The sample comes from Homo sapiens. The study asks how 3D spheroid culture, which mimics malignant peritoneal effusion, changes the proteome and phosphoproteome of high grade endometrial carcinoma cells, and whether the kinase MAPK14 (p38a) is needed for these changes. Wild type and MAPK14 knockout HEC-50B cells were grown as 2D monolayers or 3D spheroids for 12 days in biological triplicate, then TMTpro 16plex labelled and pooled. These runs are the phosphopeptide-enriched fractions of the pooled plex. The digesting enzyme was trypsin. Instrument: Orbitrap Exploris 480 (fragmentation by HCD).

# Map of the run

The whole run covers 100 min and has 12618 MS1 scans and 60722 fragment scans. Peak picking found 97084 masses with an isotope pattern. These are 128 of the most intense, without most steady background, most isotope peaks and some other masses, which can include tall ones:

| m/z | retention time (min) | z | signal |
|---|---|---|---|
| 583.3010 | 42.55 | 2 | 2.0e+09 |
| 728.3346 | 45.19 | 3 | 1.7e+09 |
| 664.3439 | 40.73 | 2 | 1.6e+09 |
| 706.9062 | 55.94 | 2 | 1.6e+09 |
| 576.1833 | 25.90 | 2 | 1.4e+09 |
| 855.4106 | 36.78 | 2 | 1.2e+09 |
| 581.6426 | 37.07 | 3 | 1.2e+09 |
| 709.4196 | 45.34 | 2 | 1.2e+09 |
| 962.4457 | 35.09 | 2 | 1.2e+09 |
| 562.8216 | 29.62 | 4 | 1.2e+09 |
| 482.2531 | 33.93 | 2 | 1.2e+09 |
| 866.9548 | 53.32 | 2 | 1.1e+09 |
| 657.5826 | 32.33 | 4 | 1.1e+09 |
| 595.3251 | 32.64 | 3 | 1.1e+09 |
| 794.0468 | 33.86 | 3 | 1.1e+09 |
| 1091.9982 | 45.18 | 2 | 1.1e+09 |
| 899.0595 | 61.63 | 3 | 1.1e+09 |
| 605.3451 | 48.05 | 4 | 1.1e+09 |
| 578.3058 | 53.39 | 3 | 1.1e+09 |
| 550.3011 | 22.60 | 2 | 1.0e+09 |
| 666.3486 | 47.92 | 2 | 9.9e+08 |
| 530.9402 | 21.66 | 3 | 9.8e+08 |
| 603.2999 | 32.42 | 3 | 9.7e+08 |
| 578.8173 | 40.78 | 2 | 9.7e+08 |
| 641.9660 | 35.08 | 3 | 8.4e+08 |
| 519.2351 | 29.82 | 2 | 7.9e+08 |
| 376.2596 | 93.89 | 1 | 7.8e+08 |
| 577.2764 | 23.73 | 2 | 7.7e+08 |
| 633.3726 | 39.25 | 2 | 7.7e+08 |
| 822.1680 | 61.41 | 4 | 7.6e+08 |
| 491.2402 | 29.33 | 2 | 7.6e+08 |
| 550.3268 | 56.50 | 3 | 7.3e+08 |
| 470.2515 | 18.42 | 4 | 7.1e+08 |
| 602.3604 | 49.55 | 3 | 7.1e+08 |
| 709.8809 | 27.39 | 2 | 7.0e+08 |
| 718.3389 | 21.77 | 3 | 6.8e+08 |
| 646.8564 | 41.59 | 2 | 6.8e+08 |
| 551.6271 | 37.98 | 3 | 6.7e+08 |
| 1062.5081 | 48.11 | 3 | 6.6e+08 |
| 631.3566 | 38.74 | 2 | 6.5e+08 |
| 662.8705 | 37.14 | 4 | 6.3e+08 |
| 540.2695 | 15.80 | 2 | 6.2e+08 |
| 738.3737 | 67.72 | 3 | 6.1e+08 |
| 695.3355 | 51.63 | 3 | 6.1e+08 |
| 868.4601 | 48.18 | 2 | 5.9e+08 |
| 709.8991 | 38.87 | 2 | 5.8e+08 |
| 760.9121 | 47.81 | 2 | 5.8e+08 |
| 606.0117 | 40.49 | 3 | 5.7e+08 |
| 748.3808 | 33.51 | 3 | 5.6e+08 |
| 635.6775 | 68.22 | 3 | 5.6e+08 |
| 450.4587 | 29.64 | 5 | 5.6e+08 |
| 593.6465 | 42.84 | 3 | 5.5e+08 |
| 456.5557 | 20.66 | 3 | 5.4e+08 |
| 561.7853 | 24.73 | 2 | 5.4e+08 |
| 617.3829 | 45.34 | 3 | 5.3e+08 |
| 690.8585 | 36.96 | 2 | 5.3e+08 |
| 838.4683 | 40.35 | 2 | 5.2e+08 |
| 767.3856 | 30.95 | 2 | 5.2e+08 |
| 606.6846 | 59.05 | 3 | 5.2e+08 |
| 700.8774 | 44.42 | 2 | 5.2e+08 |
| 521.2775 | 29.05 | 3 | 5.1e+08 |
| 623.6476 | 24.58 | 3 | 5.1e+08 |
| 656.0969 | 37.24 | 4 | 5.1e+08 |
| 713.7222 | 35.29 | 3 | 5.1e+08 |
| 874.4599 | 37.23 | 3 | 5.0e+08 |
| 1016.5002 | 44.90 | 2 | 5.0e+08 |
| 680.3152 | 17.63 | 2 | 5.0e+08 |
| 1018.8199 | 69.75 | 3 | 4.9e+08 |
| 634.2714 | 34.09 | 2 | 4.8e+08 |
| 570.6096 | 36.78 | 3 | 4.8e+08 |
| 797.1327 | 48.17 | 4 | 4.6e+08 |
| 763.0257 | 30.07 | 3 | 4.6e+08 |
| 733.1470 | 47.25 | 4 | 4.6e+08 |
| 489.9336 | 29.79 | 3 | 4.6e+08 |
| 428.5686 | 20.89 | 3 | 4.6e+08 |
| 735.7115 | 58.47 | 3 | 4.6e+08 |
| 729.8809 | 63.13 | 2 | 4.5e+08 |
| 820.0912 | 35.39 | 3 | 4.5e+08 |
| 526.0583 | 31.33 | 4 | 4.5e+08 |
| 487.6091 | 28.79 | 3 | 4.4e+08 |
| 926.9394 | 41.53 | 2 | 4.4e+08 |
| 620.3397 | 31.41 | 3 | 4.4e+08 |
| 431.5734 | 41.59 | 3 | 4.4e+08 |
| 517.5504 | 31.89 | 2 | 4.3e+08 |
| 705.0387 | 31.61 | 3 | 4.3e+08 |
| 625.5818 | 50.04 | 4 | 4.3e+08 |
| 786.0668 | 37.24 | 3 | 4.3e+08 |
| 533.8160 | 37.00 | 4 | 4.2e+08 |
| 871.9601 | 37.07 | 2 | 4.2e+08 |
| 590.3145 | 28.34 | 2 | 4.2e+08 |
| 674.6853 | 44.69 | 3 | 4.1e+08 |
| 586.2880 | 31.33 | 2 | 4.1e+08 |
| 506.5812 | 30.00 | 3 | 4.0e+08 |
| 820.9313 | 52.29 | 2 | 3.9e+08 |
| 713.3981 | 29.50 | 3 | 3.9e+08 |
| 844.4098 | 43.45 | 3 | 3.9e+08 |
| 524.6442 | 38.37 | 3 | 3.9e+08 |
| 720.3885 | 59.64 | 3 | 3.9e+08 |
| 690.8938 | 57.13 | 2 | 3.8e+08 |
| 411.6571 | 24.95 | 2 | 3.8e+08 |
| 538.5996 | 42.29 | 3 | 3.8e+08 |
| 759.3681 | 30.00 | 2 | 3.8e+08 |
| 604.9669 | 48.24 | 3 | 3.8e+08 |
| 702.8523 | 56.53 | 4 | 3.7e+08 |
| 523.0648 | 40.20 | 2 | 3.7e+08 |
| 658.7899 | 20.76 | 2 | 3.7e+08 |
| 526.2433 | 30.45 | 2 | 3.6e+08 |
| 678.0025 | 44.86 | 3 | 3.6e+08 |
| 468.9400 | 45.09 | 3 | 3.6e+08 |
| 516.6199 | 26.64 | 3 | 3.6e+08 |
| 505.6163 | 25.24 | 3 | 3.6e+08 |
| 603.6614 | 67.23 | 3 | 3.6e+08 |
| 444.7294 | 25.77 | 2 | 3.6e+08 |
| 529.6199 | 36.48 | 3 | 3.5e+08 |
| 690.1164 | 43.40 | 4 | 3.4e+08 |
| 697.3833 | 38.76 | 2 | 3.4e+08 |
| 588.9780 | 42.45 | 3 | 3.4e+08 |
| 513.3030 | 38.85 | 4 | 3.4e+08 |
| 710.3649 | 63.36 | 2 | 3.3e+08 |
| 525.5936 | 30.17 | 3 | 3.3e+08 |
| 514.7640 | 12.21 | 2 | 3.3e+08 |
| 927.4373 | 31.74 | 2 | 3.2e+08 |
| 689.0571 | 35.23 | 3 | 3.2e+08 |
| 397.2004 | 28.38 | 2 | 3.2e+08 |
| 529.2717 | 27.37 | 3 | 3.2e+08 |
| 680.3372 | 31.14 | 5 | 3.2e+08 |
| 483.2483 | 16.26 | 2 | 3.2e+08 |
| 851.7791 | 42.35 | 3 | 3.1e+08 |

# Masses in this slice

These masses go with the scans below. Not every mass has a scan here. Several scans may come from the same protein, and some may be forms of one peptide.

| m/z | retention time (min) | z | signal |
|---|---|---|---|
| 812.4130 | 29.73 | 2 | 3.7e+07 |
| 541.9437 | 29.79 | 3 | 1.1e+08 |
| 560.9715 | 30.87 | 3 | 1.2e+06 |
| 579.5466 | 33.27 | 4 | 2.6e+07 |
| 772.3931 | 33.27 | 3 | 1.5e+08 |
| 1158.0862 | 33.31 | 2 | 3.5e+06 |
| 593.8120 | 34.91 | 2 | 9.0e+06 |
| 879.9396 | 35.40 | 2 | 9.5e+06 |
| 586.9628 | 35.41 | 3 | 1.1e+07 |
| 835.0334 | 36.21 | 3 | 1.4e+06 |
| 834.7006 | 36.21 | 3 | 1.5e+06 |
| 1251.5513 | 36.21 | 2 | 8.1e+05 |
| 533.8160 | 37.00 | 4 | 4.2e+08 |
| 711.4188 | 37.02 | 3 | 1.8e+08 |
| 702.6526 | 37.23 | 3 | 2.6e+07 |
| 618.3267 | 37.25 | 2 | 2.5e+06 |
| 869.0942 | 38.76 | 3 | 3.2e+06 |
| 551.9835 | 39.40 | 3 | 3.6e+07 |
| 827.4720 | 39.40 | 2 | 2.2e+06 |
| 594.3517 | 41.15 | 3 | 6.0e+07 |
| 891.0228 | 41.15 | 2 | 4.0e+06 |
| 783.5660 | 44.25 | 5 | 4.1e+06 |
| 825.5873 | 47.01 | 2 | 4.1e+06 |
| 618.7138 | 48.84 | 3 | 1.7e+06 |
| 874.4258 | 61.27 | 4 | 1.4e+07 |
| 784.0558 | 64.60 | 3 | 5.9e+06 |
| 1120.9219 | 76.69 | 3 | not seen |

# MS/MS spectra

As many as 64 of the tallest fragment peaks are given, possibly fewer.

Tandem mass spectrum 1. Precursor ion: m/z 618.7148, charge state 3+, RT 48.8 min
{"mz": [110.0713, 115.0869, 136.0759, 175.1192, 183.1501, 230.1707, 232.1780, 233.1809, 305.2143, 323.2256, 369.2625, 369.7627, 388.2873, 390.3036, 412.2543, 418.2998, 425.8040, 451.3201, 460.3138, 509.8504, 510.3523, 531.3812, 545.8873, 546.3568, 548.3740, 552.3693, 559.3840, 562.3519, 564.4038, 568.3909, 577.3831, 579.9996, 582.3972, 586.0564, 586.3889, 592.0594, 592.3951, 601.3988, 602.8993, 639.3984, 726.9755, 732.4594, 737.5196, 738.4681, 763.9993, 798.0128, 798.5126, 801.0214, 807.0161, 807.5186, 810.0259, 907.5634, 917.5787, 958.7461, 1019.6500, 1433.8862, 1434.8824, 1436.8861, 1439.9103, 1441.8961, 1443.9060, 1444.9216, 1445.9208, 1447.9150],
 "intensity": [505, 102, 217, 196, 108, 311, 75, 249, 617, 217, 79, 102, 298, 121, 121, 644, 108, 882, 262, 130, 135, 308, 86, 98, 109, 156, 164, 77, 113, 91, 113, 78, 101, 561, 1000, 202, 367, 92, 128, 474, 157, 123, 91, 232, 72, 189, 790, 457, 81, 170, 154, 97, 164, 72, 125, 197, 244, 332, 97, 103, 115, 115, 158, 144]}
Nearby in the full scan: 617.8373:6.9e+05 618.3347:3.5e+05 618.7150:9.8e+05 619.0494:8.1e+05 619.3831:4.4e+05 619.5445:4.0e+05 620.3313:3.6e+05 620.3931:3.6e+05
Identified fragments:
- 305.2143: cleaved tag
- 369.2625: b1²⁺
- 425.8040: b2²⁺
- 451.3201: y1
- 460.3138: b3-H3PO4²⁺
- 509.8504: b4-H3PO4²⁺
- 510.3523: b4-H3PO4²⁺ iso1
- 552.3693: y2
- 559.3840: b5-H3PO4²⁺
- 586.0564: prec-H3PO4³⁺
- 586.3889: prec-H3PO4³⁺ iso1
- 602.8993: b6-H3PO4²⁺
- 639.3984: y3
- 737.5196: b1
- 738.4681: y4
- 1019.6500: y7-H3PO4
ID: (tmtpro)-K(tmtpro)IS(ph)VVSTK(tmtpro) 99%
From: a variant or close relative of Apoptotic chromatin condensation inducer in the nucleus (ACIN1, Q9UKV3)

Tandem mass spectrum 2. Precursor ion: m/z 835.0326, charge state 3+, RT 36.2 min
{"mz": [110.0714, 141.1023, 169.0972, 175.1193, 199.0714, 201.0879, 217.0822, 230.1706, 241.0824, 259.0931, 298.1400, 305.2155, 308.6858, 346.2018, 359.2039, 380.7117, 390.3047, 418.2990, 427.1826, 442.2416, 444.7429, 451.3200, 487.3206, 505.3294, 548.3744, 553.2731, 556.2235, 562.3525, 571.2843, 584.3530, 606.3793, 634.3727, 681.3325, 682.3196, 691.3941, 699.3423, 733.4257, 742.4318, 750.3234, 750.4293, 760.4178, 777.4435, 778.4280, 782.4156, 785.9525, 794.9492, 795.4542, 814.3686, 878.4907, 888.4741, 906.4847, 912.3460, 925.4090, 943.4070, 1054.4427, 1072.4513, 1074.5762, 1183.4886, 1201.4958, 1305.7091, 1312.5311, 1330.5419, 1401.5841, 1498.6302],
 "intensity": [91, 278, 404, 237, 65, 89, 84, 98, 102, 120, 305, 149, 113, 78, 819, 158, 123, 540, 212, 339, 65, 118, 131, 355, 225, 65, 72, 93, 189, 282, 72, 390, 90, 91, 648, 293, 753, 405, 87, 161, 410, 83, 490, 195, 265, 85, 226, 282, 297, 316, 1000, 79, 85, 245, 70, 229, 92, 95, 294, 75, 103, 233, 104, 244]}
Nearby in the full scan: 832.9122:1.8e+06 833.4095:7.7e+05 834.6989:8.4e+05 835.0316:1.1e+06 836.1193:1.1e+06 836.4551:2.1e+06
Identified fragments:
- 141.1023: internal PA-CO
- 169.0972: internal PA
- 175.1193: y1
- 199.0714: internal SE-H2O
- 201.0879: internal AE
- 217.0822: internal SE
- 241.0824: internal EE-H2O
- 259.0931: internal EE
- 298.1400: internal PAE
- 305.2155: cleaved tag
- 359.2039: y3
- 390.3047: a1
- 418.2990: b1
- 427.1826: internal PAEE
- 442.2416: y4-H3PO4
- 487.3206: b2-H2O
- 505.3294: b2
- 556.2235: internal PAEEE
- 571.2843: y5-H3PO4
- 606.3793: a3
- 634.3727: b3
- 691.3941: b4
- 699.3423: y6-H3PO4
- 750.4293: a5
- 760.4178: b5-H2O
- 778.4280: b5
- 814.3686: y7-H3PO4
- 878.4907: a6
- 888.4741: b6-H2O
- 906.4847: b6
- 912.3460: y7
- 943.4070: y8-H3PO4
- 1072.4513: y9-H3PO4
- 1074.5762: b8
- 1201.4958: y10-H3PO4
- 1330.5419: y11-H3PO4
- 1401.5841: y12-H3PO4
- 1498.6302: y13-H3PO4
ID: (tmtpro)-LSEGSQPAEEEEDQET(ph)PSR at M+1 85% / (tmtpro)-LSEGSQPAEEEEDQETPS(ph)R at M+1 15%
Localization is not certain.
From: Apoptotic chromatin condensation inducer in the nucleus (ACIN1, Q9UKV3)

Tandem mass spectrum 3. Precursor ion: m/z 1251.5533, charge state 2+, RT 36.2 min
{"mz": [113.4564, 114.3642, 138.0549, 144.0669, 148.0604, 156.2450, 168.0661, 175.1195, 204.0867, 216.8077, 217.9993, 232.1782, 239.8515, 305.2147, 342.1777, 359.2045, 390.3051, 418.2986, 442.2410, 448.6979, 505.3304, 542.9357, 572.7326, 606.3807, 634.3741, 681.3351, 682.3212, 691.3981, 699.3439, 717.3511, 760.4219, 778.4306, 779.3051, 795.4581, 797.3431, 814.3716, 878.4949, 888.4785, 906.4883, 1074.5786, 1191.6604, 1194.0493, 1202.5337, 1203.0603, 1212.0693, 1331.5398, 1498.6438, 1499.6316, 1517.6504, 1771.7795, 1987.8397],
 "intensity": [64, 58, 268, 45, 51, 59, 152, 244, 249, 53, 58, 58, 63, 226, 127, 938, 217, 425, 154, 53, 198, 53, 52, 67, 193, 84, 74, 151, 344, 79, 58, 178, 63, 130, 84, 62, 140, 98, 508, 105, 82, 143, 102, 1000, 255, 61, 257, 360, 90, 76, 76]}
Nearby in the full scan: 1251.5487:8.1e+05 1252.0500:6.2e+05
Identified fragments:
- 175.1195: y1
- 305.2147: cleaved tag
- 342.1777: y3-NH3
- 359.2045: y3
- 390.3051: a1
- 418.2986: b1
- 442.2410: y4-H3PO4
- 505.3304: b2
- 606.3807: a3
- 634.3741: b3
- 691.3981: b4
- 699.3439: y6-H3PO4
- 760.4219: b5-H2O
- 778.4306: b5
- 779.3051: y6-H2O
- 814.3716: y7-H3PO4
- 878.4949: a6
- 888.4785: b6-H2O
- 906.4883: b6
- 1074.5786: b8
- 1498.6438: y13-H3PO4
ID: (tmtpro)-LSEGSQPAEEEEDQET(ph)PSR 99%
From: Apoptotic chromatin condensation inducer in the nucleus (ACIN1, Q9UKV3)

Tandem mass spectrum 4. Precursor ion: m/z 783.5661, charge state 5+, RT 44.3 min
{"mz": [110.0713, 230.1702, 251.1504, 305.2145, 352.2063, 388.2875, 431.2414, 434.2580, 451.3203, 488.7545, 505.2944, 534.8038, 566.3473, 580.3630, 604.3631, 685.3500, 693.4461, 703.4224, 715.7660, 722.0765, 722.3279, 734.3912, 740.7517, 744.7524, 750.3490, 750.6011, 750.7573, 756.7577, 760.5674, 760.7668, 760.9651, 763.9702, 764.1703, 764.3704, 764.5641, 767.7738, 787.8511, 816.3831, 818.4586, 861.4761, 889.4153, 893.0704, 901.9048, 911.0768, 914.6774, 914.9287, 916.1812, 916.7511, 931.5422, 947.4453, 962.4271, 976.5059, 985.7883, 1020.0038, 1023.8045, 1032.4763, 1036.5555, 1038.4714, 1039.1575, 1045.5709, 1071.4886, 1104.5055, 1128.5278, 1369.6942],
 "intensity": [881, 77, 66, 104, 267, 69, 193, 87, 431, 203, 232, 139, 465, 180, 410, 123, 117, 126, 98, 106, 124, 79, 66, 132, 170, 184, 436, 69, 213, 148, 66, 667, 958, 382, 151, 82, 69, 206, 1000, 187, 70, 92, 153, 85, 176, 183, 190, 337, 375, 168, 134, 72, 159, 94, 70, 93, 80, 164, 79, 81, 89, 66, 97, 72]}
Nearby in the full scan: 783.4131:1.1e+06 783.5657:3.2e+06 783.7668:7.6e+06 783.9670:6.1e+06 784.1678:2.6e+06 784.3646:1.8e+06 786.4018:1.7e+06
Identified fragments:
- 110.0713: imm H
- 251.1504: internal LH
- 305.2145: cleaved tag
- 352.2063: y3²⁺
- 431.2414: y5²⁺
- 434.2580: b1
- 451.3203: y1
- 488.7545: y6²⁺
- 505.2944: b2
- 534.8038: b7²⁺
- 566.3473: y2
- 604.3631: b3
- 685.3500: b10²⁺
- 763.9702: prec-H3PO4⁵⁺
- 764.1703: prec-H3PO4⁵⁺ iso1
- 764.3704: prec-H3PO4⁵⁺ iso2
- 764.5641: prec-H3PO4⁵⁺ iso3
- 816.3831: y12-NH3²⁺
- 818.4586: b5
- 861.4761: y5
- 889.4153: y13²⁺
- 931.5422: b6
- 976.5059: y6
- 1020.0038: b16-H3PO4²⁺
- 1369.6942: b10
ID: (tmtpro)-EAVVDLHADDSRIS(ph)EDETERNGDDGTHDK(tmtpro) 50% / (tmtpro)-EAVVDLHADDS(ph)RISEDETERNGDDGTHDK(tmtpro) 50%
Localization is not certain.
From: Apoptotic chromatin condensation inducer in the nucleus (ACIN1, Q9UKV3)

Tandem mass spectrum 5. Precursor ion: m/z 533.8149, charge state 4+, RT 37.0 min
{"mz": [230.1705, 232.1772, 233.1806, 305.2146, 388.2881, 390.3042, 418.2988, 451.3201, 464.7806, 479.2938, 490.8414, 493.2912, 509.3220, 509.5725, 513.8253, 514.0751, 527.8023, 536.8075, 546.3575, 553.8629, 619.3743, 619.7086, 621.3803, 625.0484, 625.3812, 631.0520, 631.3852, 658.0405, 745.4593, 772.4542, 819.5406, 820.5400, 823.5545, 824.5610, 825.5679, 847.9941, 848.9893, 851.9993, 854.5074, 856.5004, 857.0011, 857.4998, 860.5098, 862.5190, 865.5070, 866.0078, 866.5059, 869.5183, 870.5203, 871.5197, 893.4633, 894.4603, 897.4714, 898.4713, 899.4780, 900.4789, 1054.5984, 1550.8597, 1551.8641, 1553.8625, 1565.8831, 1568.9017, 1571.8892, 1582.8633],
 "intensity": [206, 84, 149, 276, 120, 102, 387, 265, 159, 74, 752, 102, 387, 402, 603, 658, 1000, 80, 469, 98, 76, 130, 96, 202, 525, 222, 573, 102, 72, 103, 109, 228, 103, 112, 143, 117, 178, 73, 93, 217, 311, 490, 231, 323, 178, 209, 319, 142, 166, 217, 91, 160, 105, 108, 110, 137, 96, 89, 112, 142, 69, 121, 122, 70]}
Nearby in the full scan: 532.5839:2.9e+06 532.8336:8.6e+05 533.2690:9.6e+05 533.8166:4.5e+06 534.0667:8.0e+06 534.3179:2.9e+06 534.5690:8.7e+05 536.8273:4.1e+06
Identified fragments:
- 305.2146: cleaved tag
- 390.3042: a1
- 418.2988: b1
- 451.3201: y1
- 464.7806: b5²⁺
- 490.8414: y3²⁺
- 493.2912: b6²⁺
- 509.3220: prec-H3PO4⁴⁺
- 509.5725: prec-H3PO4⁴⁺ iso1
- 527.8023: b7-H3PO4²⁺
- 546.3575: b2
- 553.8629: y5-H3PO4²⁺
- 772.4542: b4
- 1054.5984: b7-H3PO4
ID: (tmtpro)-LQPERGS(ph)PK(tmtpro)K(tmtpro) 99%
From: Apoptotic chromatin condensation inducer in the nucleus (ACIN1, Q9UKV3)

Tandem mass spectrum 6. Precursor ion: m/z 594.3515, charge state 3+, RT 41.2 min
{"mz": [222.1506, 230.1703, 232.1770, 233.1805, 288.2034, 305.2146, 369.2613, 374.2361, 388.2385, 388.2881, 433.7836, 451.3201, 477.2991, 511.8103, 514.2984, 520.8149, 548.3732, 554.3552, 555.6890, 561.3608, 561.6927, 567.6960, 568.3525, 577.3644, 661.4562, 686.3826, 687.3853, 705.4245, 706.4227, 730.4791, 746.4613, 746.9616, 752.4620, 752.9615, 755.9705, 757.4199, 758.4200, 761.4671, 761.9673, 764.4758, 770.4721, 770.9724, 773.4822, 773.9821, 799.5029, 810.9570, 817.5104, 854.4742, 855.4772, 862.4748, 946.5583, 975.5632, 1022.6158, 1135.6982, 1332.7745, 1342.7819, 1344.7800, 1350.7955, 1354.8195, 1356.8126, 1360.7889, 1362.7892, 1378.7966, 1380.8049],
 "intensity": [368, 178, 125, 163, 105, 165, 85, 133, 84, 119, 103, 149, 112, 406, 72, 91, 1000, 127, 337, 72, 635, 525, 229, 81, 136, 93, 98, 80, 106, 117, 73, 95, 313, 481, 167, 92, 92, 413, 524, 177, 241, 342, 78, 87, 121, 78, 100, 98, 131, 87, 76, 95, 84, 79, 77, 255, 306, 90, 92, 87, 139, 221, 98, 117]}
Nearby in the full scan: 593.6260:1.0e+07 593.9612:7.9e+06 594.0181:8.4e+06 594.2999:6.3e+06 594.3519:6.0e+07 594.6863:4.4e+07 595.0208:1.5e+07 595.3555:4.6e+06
Identified fragments:
- 305.2146: cleaved tag
- 369.2613: b1²⁺
- 433.7836: b2²⁺
- 451.3201: y1
- 477.2991: b3²⁺
- 511.8103: b4-H3PO4²⁺
- 548.3732: y2
- 561.6927: prec-H3PO4³⁺
- 568.3525: b5-H3PO4²⁺
- 661.4562: y3
- 730.4791: y4-H3PO4
- 817.5104: y5-H3PO4
- 946.5583: y6-H3PO4
- 1022.6158: b4-H3PO4
- 1135.6982: b5-H3PO4
ID: (tmtpro)-K(tmtpro)ESS(ph)LPK(tmtpro) 95%
From: Apoptotic chromatin condensation inducer in the nucleus (ACIN1, Q9UKV3)

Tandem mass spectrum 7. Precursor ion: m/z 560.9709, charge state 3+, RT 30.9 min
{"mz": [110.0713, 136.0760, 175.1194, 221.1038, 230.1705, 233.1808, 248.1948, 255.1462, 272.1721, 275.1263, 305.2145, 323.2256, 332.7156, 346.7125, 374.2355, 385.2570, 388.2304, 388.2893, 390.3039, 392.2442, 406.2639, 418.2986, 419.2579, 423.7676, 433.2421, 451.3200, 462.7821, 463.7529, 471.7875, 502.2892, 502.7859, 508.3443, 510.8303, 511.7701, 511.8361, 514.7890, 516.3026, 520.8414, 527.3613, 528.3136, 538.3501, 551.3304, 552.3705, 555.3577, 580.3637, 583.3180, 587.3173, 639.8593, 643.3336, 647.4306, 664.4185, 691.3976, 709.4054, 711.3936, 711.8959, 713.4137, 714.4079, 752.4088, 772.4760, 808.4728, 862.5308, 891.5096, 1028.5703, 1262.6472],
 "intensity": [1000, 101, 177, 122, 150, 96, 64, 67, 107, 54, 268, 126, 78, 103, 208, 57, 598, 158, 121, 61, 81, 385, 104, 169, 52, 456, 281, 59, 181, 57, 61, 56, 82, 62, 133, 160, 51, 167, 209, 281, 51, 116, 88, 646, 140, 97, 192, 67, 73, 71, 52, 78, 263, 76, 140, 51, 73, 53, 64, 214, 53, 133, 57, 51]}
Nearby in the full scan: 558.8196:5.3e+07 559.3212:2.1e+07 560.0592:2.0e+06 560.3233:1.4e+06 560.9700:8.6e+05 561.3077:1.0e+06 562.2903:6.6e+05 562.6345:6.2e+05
Identified fragments:
- 110.0713: imm H
- 275.1263: internal HH
- 305.2145: cleaved tag
- 346.7125: b3²⁺
- 388.2304: b4-H3PO4²⁺
- 390.3039: a1
- 418.2986: b1
- 451.3200: y1
- 502.2892: b6-H3PO4²⁺
- 514.7890: y6-H3PO4²⁺
- 527.3613: a2
- 528.3136: prec-H3PO4³⁺
- 555.3577: b2
- 580.3637: y2
- 583.3180: y7-H3PO4²⁺
- 664.4185: a3
- 691.3976: y3-H2O
- 709.4054: y3
- 808.4728: y4
- 891.5096: y5-H3PO4
- 1028.5703: y6-H3PO4
ID: (tmtpro)-IHHT(ph)VEEK(tmtpro) 99%
From: Apoptotic chromatin condensation inducer in the nucleus (ACIN1, Q9UKV3)

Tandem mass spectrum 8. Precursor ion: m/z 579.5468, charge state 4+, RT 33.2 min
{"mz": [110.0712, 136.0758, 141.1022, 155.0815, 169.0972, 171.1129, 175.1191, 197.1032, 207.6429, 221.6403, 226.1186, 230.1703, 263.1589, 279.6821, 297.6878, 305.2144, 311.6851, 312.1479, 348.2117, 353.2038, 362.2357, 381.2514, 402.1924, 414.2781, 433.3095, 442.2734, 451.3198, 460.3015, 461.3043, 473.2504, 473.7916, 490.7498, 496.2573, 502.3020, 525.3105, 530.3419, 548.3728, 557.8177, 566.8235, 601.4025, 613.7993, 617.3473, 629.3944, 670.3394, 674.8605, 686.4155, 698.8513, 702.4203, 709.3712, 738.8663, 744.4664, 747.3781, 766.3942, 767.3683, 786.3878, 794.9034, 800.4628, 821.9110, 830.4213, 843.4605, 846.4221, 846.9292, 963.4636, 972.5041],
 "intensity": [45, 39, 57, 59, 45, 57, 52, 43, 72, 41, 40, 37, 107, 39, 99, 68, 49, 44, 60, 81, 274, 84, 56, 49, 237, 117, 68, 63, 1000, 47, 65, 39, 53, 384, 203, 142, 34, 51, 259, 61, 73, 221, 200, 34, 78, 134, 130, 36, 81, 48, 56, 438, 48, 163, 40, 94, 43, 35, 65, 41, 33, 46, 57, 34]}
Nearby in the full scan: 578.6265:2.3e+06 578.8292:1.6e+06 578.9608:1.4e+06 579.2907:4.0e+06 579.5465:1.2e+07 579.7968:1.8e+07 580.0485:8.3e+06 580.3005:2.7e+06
Identified fragments:
- 141.1022: internal PA-CO
- 155.0815: internal PG
- 169.0972: internal PA
- 226.1186: internal QP
- 305.2144: cleaved tag
- 362.2357: b1
- 381.2514: y4²⁺
- 433.3095: a2
- 451.3198: y1
- 461.3043: b2
- 473.7916: y6²⁺
- 502.3020: y7²⁺
- 557.8177: y8-H2O²⁺
- 566.8235: y8²⁺
- 601.4025: a4
- 617.3473: y9²⁺
- 629.3944: b4
- 674.8605: y10²⁺
- 686.4155: b5
- 709.3712: y11-H3PO4²⁺
- 744.4664: y4-NH3
- 766.3942: y12-H3PO4²⁺
- 794.9034: y13-H3PO4²⁺
- 800.4628: b6
- 830.4213: y14-H3PO4²⁺
ID: (tmtpro)-GVPAGNS(ph)DTEGGQPGRK(tmtpro) 99%
From: Apoptotic chromatin condensation inducer in the nucleus (ACIN1, Q9UKV3)

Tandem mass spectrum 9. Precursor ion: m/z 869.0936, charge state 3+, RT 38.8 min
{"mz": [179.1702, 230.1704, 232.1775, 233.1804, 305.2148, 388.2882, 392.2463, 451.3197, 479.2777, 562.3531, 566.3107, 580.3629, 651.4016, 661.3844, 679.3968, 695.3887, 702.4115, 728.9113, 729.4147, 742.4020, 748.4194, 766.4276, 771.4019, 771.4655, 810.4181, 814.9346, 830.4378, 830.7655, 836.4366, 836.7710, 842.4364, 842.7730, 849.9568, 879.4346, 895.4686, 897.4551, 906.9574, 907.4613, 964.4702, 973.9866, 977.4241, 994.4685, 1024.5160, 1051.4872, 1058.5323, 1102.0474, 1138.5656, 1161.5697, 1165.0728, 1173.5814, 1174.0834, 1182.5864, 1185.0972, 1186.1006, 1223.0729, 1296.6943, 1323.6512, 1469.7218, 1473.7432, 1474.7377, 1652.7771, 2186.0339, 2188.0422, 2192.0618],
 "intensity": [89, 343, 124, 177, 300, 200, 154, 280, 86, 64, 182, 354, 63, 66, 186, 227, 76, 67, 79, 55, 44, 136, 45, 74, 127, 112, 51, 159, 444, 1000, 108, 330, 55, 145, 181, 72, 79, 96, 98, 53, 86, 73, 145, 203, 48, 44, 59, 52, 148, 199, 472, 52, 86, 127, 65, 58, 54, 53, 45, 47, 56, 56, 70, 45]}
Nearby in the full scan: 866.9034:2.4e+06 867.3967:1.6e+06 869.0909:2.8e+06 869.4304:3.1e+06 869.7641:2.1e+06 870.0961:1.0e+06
Identified fragments:
- 305.2148: cleaved tag
- 392.2463: b1
- 451.3197: y1
- 479.2777: b2
- 562.3531: y2-H2O
- 566.3107: b3
- 580.3629: y2
- 651.4016: a4
- 661.3844: b4-H2O
- 679.3968: b4
- 695.3887: y3
- 728.9113: b8²⁺
- 729.4147: b8²⁺ iso1
- 742.4020: y8-H3PO4²⁺
- 748.4194: b5-H2O
- 766.4276: b5
- 810.4181: y4
- 814.9346: b10²⁺
- 836.4366: prec-H3PO4³⁺
- 836.7710: prec-H3PO4³⁺ iso1
- 879.4346: y5-H3PO4
- 895.4686: b6
- 906.9574: b12-H3PO4²⁺
- 907.4613: b12-H3PO4²⁺ iso1
- 964.4702: b13-H3PO4²⁺
- 977.4241: y5
- 994.4685: y6-H3PO4
- 1024.5160: b7
- 1051.4872: y7-H3PO4
- 1058.5323: y14-H3PO4²⁺
ID: (tmtpro)-SSSISEEK(tmtpro)GDS(ph)DDEK(tmtpro) 99%
From: Apoptotic chromatin condensation inducer in the nucleus (ACIN1, Q9UKV3)

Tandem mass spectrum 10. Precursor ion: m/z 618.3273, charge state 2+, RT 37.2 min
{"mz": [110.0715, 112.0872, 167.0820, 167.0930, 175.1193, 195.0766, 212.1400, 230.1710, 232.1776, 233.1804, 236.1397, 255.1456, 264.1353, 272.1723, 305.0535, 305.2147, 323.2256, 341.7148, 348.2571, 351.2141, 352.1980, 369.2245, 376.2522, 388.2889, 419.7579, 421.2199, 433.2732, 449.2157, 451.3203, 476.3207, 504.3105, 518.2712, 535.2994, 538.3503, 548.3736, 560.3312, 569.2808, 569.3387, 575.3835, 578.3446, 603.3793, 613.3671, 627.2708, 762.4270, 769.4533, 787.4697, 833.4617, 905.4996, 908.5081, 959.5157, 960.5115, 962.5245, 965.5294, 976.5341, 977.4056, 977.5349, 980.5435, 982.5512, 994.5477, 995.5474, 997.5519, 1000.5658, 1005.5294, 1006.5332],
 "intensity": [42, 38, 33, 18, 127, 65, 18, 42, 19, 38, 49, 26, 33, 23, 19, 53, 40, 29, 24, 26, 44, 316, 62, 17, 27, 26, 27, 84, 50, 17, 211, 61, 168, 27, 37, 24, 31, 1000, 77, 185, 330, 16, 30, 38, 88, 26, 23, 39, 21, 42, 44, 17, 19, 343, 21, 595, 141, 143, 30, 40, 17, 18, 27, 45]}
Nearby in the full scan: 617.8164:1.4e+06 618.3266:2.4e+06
Identified fragments:
- 112.0872: imm R-NH3
- 175.1193: y1
- 255.1456: y2-NH3
- 272.1723: y2
- 305.2147: cleaved tag
- 348.2571: a1
- 351.2141: y3-H2O
- 352.1980: y3-NH3
- 369.2245: y3
- 376.2522: b1
- 476.3207: a2
- 504.3105: b2
- 535.2994: y5-H3PO4
- 569.3387: prec-H3PO4²⁺
- 575.3835: a3
- 603.3793: b3
- 762.4270: y7-H3PO4
- 769.4533: b5-H3PO4
ID: (tmtpro)-AQVPS(ph)PPR 99%
From: Apoptotic chromatin condensation inducer in the nucleus (ACIN1, Q9UKV3)

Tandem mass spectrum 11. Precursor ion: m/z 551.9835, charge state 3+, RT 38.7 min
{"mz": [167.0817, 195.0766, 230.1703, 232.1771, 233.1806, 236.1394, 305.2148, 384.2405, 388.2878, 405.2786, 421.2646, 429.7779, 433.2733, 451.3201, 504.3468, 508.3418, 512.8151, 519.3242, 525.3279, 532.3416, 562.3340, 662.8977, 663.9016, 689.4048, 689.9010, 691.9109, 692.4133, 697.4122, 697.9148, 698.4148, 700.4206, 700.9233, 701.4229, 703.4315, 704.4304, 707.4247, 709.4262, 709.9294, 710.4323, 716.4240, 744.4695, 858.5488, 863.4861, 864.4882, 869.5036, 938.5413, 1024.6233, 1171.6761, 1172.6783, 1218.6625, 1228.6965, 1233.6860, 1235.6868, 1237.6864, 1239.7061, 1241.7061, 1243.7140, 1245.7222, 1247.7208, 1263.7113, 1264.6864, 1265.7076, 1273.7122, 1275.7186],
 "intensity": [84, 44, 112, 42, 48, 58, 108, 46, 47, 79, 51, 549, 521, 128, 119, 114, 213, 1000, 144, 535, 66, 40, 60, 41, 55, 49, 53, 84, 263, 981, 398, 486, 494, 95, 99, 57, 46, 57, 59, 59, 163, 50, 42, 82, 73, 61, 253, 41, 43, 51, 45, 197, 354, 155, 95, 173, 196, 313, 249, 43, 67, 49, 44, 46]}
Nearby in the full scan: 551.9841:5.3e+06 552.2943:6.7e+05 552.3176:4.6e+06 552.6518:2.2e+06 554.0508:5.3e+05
Identified fragments:
- 305.2148: cleaved tag
- 405.2786: a1
- 421.2646: y5-NH3²⁺
- 429.7779: y5²⁺
- 433.2733: b1
- 451.3201: y1
- 504.3468: a2
- 508.3418: y2
- 512.8151: y7-H3PO4²⁺
- 519.3242: prec-H3PO4³⁺
- 532.3416: b2
- 698.4148: b4-H3PO4
- 744.4695: y4-NH3
- 858.5488: y5
- 1024.6233: y7-H3PO4
ID: (tmtpro)-QVPS(ph)PPRGK(tmtpro) 99%
From: Apoptotic chromatin condensation inducer in the nucleus (ACIN1, Q9UKV3)

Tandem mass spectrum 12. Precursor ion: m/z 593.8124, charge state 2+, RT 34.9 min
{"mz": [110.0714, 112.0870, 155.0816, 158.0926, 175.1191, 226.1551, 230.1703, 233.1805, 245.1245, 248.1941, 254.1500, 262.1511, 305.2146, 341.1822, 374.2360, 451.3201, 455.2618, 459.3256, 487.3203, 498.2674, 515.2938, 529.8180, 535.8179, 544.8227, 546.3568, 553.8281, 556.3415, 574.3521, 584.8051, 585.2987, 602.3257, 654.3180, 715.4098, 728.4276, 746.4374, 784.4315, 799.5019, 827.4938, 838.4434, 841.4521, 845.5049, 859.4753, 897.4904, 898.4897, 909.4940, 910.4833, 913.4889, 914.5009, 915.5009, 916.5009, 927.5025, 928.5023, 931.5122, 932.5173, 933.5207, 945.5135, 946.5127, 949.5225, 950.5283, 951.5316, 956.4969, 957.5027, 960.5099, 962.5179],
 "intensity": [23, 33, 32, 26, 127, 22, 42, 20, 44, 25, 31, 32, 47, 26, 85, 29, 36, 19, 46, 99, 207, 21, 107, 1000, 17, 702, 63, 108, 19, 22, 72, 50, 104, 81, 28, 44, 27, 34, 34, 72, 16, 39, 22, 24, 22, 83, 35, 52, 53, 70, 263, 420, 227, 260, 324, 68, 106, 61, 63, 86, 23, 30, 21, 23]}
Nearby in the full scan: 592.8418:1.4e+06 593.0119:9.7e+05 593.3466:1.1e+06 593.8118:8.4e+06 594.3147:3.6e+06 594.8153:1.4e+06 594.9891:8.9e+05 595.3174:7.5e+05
Identified fragments:
- 112.0870: imm R-NH3
- 158.0926: y1-NH3
- 175.1191: y1
- 245.1245: y2-NH3
- 254.1500: internal PGV
- 262.1511: y2
- 305.2146: cleaved tag
- 341.1822: internal SPGV
- 487.3203: b2-H3PO4
- 498.2674: y5-NH3
- 515.2938: y5
- 544.8227: prec-H3PO4²⁺
- 574.3521: b3-H3PO4
- 584.8051: prec-H2O²⁺
- 585.2987: b2
- 602.3257: y6
- 654.3180: b3-H2O
- 715.4098: y7
- 728.4276: b5-H3PO4
- 827.4938: b6-H3PO4
ID: (tmtpro)-S(ph)LSPGVSR 99%
From: Apoptotic chromatin condensation inducer in the nucleus (ACIN1, Q9UKV3)

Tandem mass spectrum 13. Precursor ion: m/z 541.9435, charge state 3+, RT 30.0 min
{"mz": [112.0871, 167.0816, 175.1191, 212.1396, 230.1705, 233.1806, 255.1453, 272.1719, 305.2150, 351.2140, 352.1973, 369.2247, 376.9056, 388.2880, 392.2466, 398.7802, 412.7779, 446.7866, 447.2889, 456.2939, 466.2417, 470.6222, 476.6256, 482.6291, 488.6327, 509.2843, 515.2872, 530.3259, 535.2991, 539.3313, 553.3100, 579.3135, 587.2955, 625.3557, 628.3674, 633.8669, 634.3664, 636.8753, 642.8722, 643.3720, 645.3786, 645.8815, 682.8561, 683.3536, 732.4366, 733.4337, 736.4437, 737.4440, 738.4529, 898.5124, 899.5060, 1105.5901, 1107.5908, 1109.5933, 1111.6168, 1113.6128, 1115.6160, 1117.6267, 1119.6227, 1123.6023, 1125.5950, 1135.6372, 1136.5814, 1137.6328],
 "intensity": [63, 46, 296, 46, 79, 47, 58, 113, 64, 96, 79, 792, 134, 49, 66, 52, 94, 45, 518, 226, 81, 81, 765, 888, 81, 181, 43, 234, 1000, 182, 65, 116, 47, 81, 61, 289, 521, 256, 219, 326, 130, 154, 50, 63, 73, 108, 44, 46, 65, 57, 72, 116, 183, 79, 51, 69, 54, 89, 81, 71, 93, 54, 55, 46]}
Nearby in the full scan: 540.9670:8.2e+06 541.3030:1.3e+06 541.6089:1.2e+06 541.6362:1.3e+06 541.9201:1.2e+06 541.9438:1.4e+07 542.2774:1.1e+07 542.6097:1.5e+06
Identified fragments:
- 112.0871: imm R-NH3
- 175.1191: y1
- 255.1453: y2-NH3
- 272.1719: y2
- 305.2150: cleaved tag
- 351.2140: y3-H2O
- 352.1973: y3-NH3
- 369.2247: y3
- 392.2466: b1
- 412.7779: b2²⁺
- 447.2889: b3-H3PO4²⁺
- 509.2843: prec-H3PO4³⁺
- 535.2991: y5-H3PO4
- 579.3135: b5-H3PO4²⁺
ID: (tmtpro)-SK(tmtpro)S(ph)PS(ph)PPR 99%
From: Apoptotic chromatin condensation inducer in the nucleus (ACIN1, Q9UKV3)

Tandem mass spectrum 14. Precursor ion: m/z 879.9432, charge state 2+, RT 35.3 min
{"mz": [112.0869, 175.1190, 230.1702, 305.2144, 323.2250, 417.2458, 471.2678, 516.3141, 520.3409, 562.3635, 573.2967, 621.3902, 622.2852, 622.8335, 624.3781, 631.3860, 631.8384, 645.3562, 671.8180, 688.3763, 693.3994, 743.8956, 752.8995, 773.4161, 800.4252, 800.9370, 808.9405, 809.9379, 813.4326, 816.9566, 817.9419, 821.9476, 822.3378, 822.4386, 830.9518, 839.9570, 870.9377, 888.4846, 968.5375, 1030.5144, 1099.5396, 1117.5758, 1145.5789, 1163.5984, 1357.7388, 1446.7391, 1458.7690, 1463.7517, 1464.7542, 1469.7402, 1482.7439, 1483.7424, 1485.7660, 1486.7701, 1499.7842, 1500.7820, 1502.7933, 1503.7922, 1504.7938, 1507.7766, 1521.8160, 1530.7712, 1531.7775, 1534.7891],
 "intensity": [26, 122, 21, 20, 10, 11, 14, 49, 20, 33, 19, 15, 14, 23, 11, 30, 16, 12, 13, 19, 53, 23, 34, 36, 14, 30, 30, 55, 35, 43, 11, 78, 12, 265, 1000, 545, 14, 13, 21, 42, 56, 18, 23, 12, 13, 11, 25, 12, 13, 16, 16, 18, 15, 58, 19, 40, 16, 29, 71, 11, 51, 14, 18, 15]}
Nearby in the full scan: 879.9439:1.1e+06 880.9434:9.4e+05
Identified fragments:
- 112.0869: imm R-NH3
- 175.1190: y1
- 305.2144: cleaved tag
- 417.2458: y3
- 516.3141: y4
- 562.3635: b2
- 573.2967: b7-H3PO4²⁺
- 622.2852: b7²⁺
- 622.8335: b8-H3PO4²⁺
- 631.3860: b3-H3PO4
- 645.3562: y5
- 671.8180: b8²⁺
- 743.8956: b10-H3PO4²⁺
- 773.4161: y6
- 830.9518: prec-H3PO4²⁺
- 870.9377: prec-H2O²⁺
- 888.4846: b5-H3PO4
- 1030.5144: y8
- 1099.5396: y9-H3PO4
- 1145.5789: b7-H3PO4
- 1357.7388: b9-H3PO4
- 1486.7701: b10-H3PO4
ID: (tmtpro)-TRS(ph)QEQEVLER 99%
From: Apoptotic chromatin condensation inducer in the nucleus (ACIN1, Q9UKV3)

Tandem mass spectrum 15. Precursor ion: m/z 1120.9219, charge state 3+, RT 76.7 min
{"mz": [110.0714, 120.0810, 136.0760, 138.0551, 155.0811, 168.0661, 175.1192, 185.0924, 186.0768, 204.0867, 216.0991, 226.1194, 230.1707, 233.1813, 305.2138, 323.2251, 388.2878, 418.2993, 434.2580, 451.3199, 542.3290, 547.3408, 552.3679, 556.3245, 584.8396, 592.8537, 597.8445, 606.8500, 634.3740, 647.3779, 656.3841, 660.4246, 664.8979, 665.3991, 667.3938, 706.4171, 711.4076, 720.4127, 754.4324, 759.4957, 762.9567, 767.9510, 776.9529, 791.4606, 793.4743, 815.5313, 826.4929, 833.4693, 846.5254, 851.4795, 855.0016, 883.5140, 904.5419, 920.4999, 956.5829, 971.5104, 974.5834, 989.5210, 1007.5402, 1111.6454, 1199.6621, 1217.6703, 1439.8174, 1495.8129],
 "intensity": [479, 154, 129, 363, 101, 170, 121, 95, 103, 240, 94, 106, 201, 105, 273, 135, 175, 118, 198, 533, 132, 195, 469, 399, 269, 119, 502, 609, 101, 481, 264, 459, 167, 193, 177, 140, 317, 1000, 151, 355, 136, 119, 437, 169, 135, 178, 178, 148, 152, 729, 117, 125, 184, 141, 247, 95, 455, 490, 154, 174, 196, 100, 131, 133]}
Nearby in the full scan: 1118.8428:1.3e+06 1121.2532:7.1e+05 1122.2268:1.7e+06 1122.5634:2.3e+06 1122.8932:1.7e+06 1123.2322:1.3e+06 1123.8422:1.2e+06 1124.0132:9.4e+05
Identified fragments:
- 110.0714: imm H
- 185.0924: internal PS
- 216.0991: internal SQ
- 305.2138: cleaved tag
- 434.2580: b1
- 451.3199: y1
- 547.3408: b2
- 552.3679: y2
- 556.3245: b7²⁺
- 597.8445: b8-H2O²⁺
- 606.8500: b8²⁺
- 647.3779: b9-H2O²⁺
- 656.3841: b9²⁺
- 660.4246: b3
- 667.3938: y3
- 711.4076: b10-H2O²⁺
- 720.4127: b10²⁺
- 754.4324: y4
- 759.4957: b4
- 767.9510: b11-H2O²⁺
- 776.9529: b11²⁺
- 826.4929: b12²⁺
- 833.4693: y5-H2O
- 846.5254: b5
- 851.4795: y5
- 855.0016: b13²⁺
- 883.5140: b14²⁺
- 920.4999: y6-H3PO4
- 956.5829: b6-H2O
- 974.5834: b6
- 1007.5402: y7-H3PO4
- 1111.6454: b7
- 1217.6703: y9-H3PO4
- 1439.8174: b10
ID: (tmtpro)-ELLVSQHTVQLVGGLS(ph)PLSS(ph)PSDTK(tmtpro) 95%
From: Apoptotic chromatin condensation inducer in the nucleus (ACIN1, Q9UKV3)

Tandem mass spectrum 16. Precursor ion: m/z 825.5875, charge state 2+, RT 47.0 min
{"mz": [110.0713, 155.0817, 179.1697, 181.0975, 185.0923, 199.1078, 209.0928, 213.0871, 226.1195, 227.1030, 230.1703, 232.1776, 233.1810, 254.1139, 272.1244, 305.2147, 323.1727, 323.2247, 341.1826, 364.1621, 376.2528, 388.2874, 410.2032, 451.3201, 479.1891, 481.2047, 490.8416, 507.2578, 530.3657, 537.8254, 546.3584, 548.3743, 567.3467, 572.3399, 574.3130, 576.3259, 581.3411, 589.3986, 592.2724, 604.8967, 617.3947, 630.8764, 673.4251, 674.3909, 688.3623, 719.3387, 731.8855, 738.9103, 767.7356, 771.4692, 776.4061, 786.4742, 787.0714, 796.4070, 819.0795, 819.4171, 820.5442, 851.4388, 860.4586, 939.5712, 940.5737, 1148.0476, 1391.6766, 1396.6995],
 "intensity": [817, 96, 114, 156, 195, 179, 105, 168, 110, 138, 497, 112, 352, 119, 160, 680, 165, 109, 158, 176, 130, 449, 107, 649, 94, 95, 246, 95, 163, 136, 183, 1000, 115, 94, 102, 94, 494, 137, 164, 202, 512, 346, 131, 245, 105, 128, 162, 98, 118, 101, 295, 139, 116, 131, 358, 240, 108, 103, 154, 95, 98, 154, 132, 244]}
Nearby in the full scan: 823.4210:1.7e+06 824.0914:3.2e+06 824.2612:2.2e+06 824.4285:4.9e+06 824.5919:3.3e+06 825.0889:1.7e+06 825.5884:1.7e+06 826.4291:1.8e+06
Identified fragments: none
ID: unidentified

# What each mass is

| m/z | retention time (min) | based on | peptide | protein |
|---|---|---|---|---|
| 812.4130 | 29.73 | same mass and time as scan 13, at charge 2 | (tmtpro)-SK(tmtpro)S(ph)PS(ph)PPR | ACIN1 |
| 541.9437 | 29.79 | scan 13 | (tmtpro)-SK(tmtpro)S(ph)PS(ph)PPR | ACIN1 |
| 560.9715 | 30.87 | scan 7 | (tmtpro)-IHHT(ph)VEEK(tmtpro) | ACIN1 |
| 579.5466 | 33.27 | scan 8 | (tmtpro)-GVPAGNS(ph)DTEGGQPGRK(tmtpro) | ACIN1 |
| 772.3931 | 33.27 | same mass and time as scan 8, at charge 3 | (tmtpro)-GVPAGNS(ph)DTEGGQPGRK(tmtpro) | ACIN1 |
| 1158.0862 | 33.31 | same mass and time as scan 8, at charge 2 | (tmtpro)-GVPAGNS(ph)DTEGGQPGRK(tmtpro) | ACIN1 |
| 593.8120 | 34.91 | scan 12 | (tmtpro)-S(ph)LSPGVSR | ACIN1 |
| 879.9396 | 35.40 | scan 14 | (tmtpro)-TRS(ph)QEQEVLER | ACIN1 |
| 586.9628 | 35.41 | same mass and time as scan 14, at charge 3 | (tmtpro)-TRS(ph)QEQEVLER | ACIN1 |
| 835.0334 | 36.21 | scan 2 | (tmtpro)-LSEGSQPAEEEEDQET(ph)PSR at M+1 (site uncertain) | ACIN1 |
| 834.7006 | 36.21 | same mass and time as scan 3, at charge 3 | (tmtpro)-LSEGSQPAEEEEDQET(ph)PSR | ACIN1 |
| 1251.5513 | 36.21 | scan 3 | (tmtpro)-LSEGSQPAEEEEDQET(ph)PSR | ACIN1 |
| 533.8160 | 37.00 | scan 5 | (tmtpro)-LQPERGS(ph)PK(tmtpro)K(tmtpro) | ACIN1 |
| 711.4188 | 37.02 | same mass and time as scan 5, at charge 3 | (tmtpro)-LQPERGS(ph)PK(tmtpro)K(tmtpro) | ACIN1 |
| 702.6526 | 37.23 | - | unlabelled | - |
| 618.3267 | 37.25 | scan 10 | (tmtpro)-AQVPS(ph)PPR | ACIN1 |
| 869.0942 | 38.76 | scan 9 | (tmtpro)-SSSISEEK(tmtpro)GDS(ph)DDEK(tmtpro) | ACIN1 |
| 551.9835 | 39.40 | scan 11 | (tmtpro)-QVPS(ph)PPRGK(tmtpro) | ACIN1 |
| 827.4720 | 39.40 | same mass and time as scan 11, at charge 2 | (tmtpro)-QVPS(ph)PPRGK(tmtpro) | ACIN1 |
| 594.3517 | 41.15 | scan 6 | (tmtpro)-K(tmtpro)ESS(ph)LPK(tmtpro) | ACIN1 |
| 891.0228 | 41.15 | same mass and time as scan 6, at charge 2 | (tmtpro)-K(tmtpro)ESS(ph)LPK(tmtpro) | ACIN1 |
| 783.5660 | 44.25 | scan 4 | (tmtpro)-EAVVDLHADDSRIS(ph)EDETERNGDDGTHDK(tmtpro) (site uncertain) | ACIN1 |
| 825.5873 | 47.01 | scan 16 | unlabelled | - |
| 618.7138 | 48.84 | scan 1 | (tmtpro)-K(tmtpro)IS(ph)VVSTK(tmtpro) | a variant or close relative of ACIN1 |
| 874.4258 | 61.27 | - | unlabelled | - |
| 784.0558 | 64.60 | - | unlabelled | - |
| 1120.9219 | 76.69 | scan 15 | (tmtpro)-ELLVSQHTVQLVGGLS(ph)PLSS(ph)PSDTK(tmtpro) | ACIN1 |

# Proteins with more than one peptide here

- Scans 1, 2, 3, 4, 5, 6, 7, 8, 9, 10, 11, 12, 13, 14 and 15: 14 peptides of Apoptotic chromatin condensation inducer in the nucleus (ACIN1, Q9UKV3) or of its close relatives.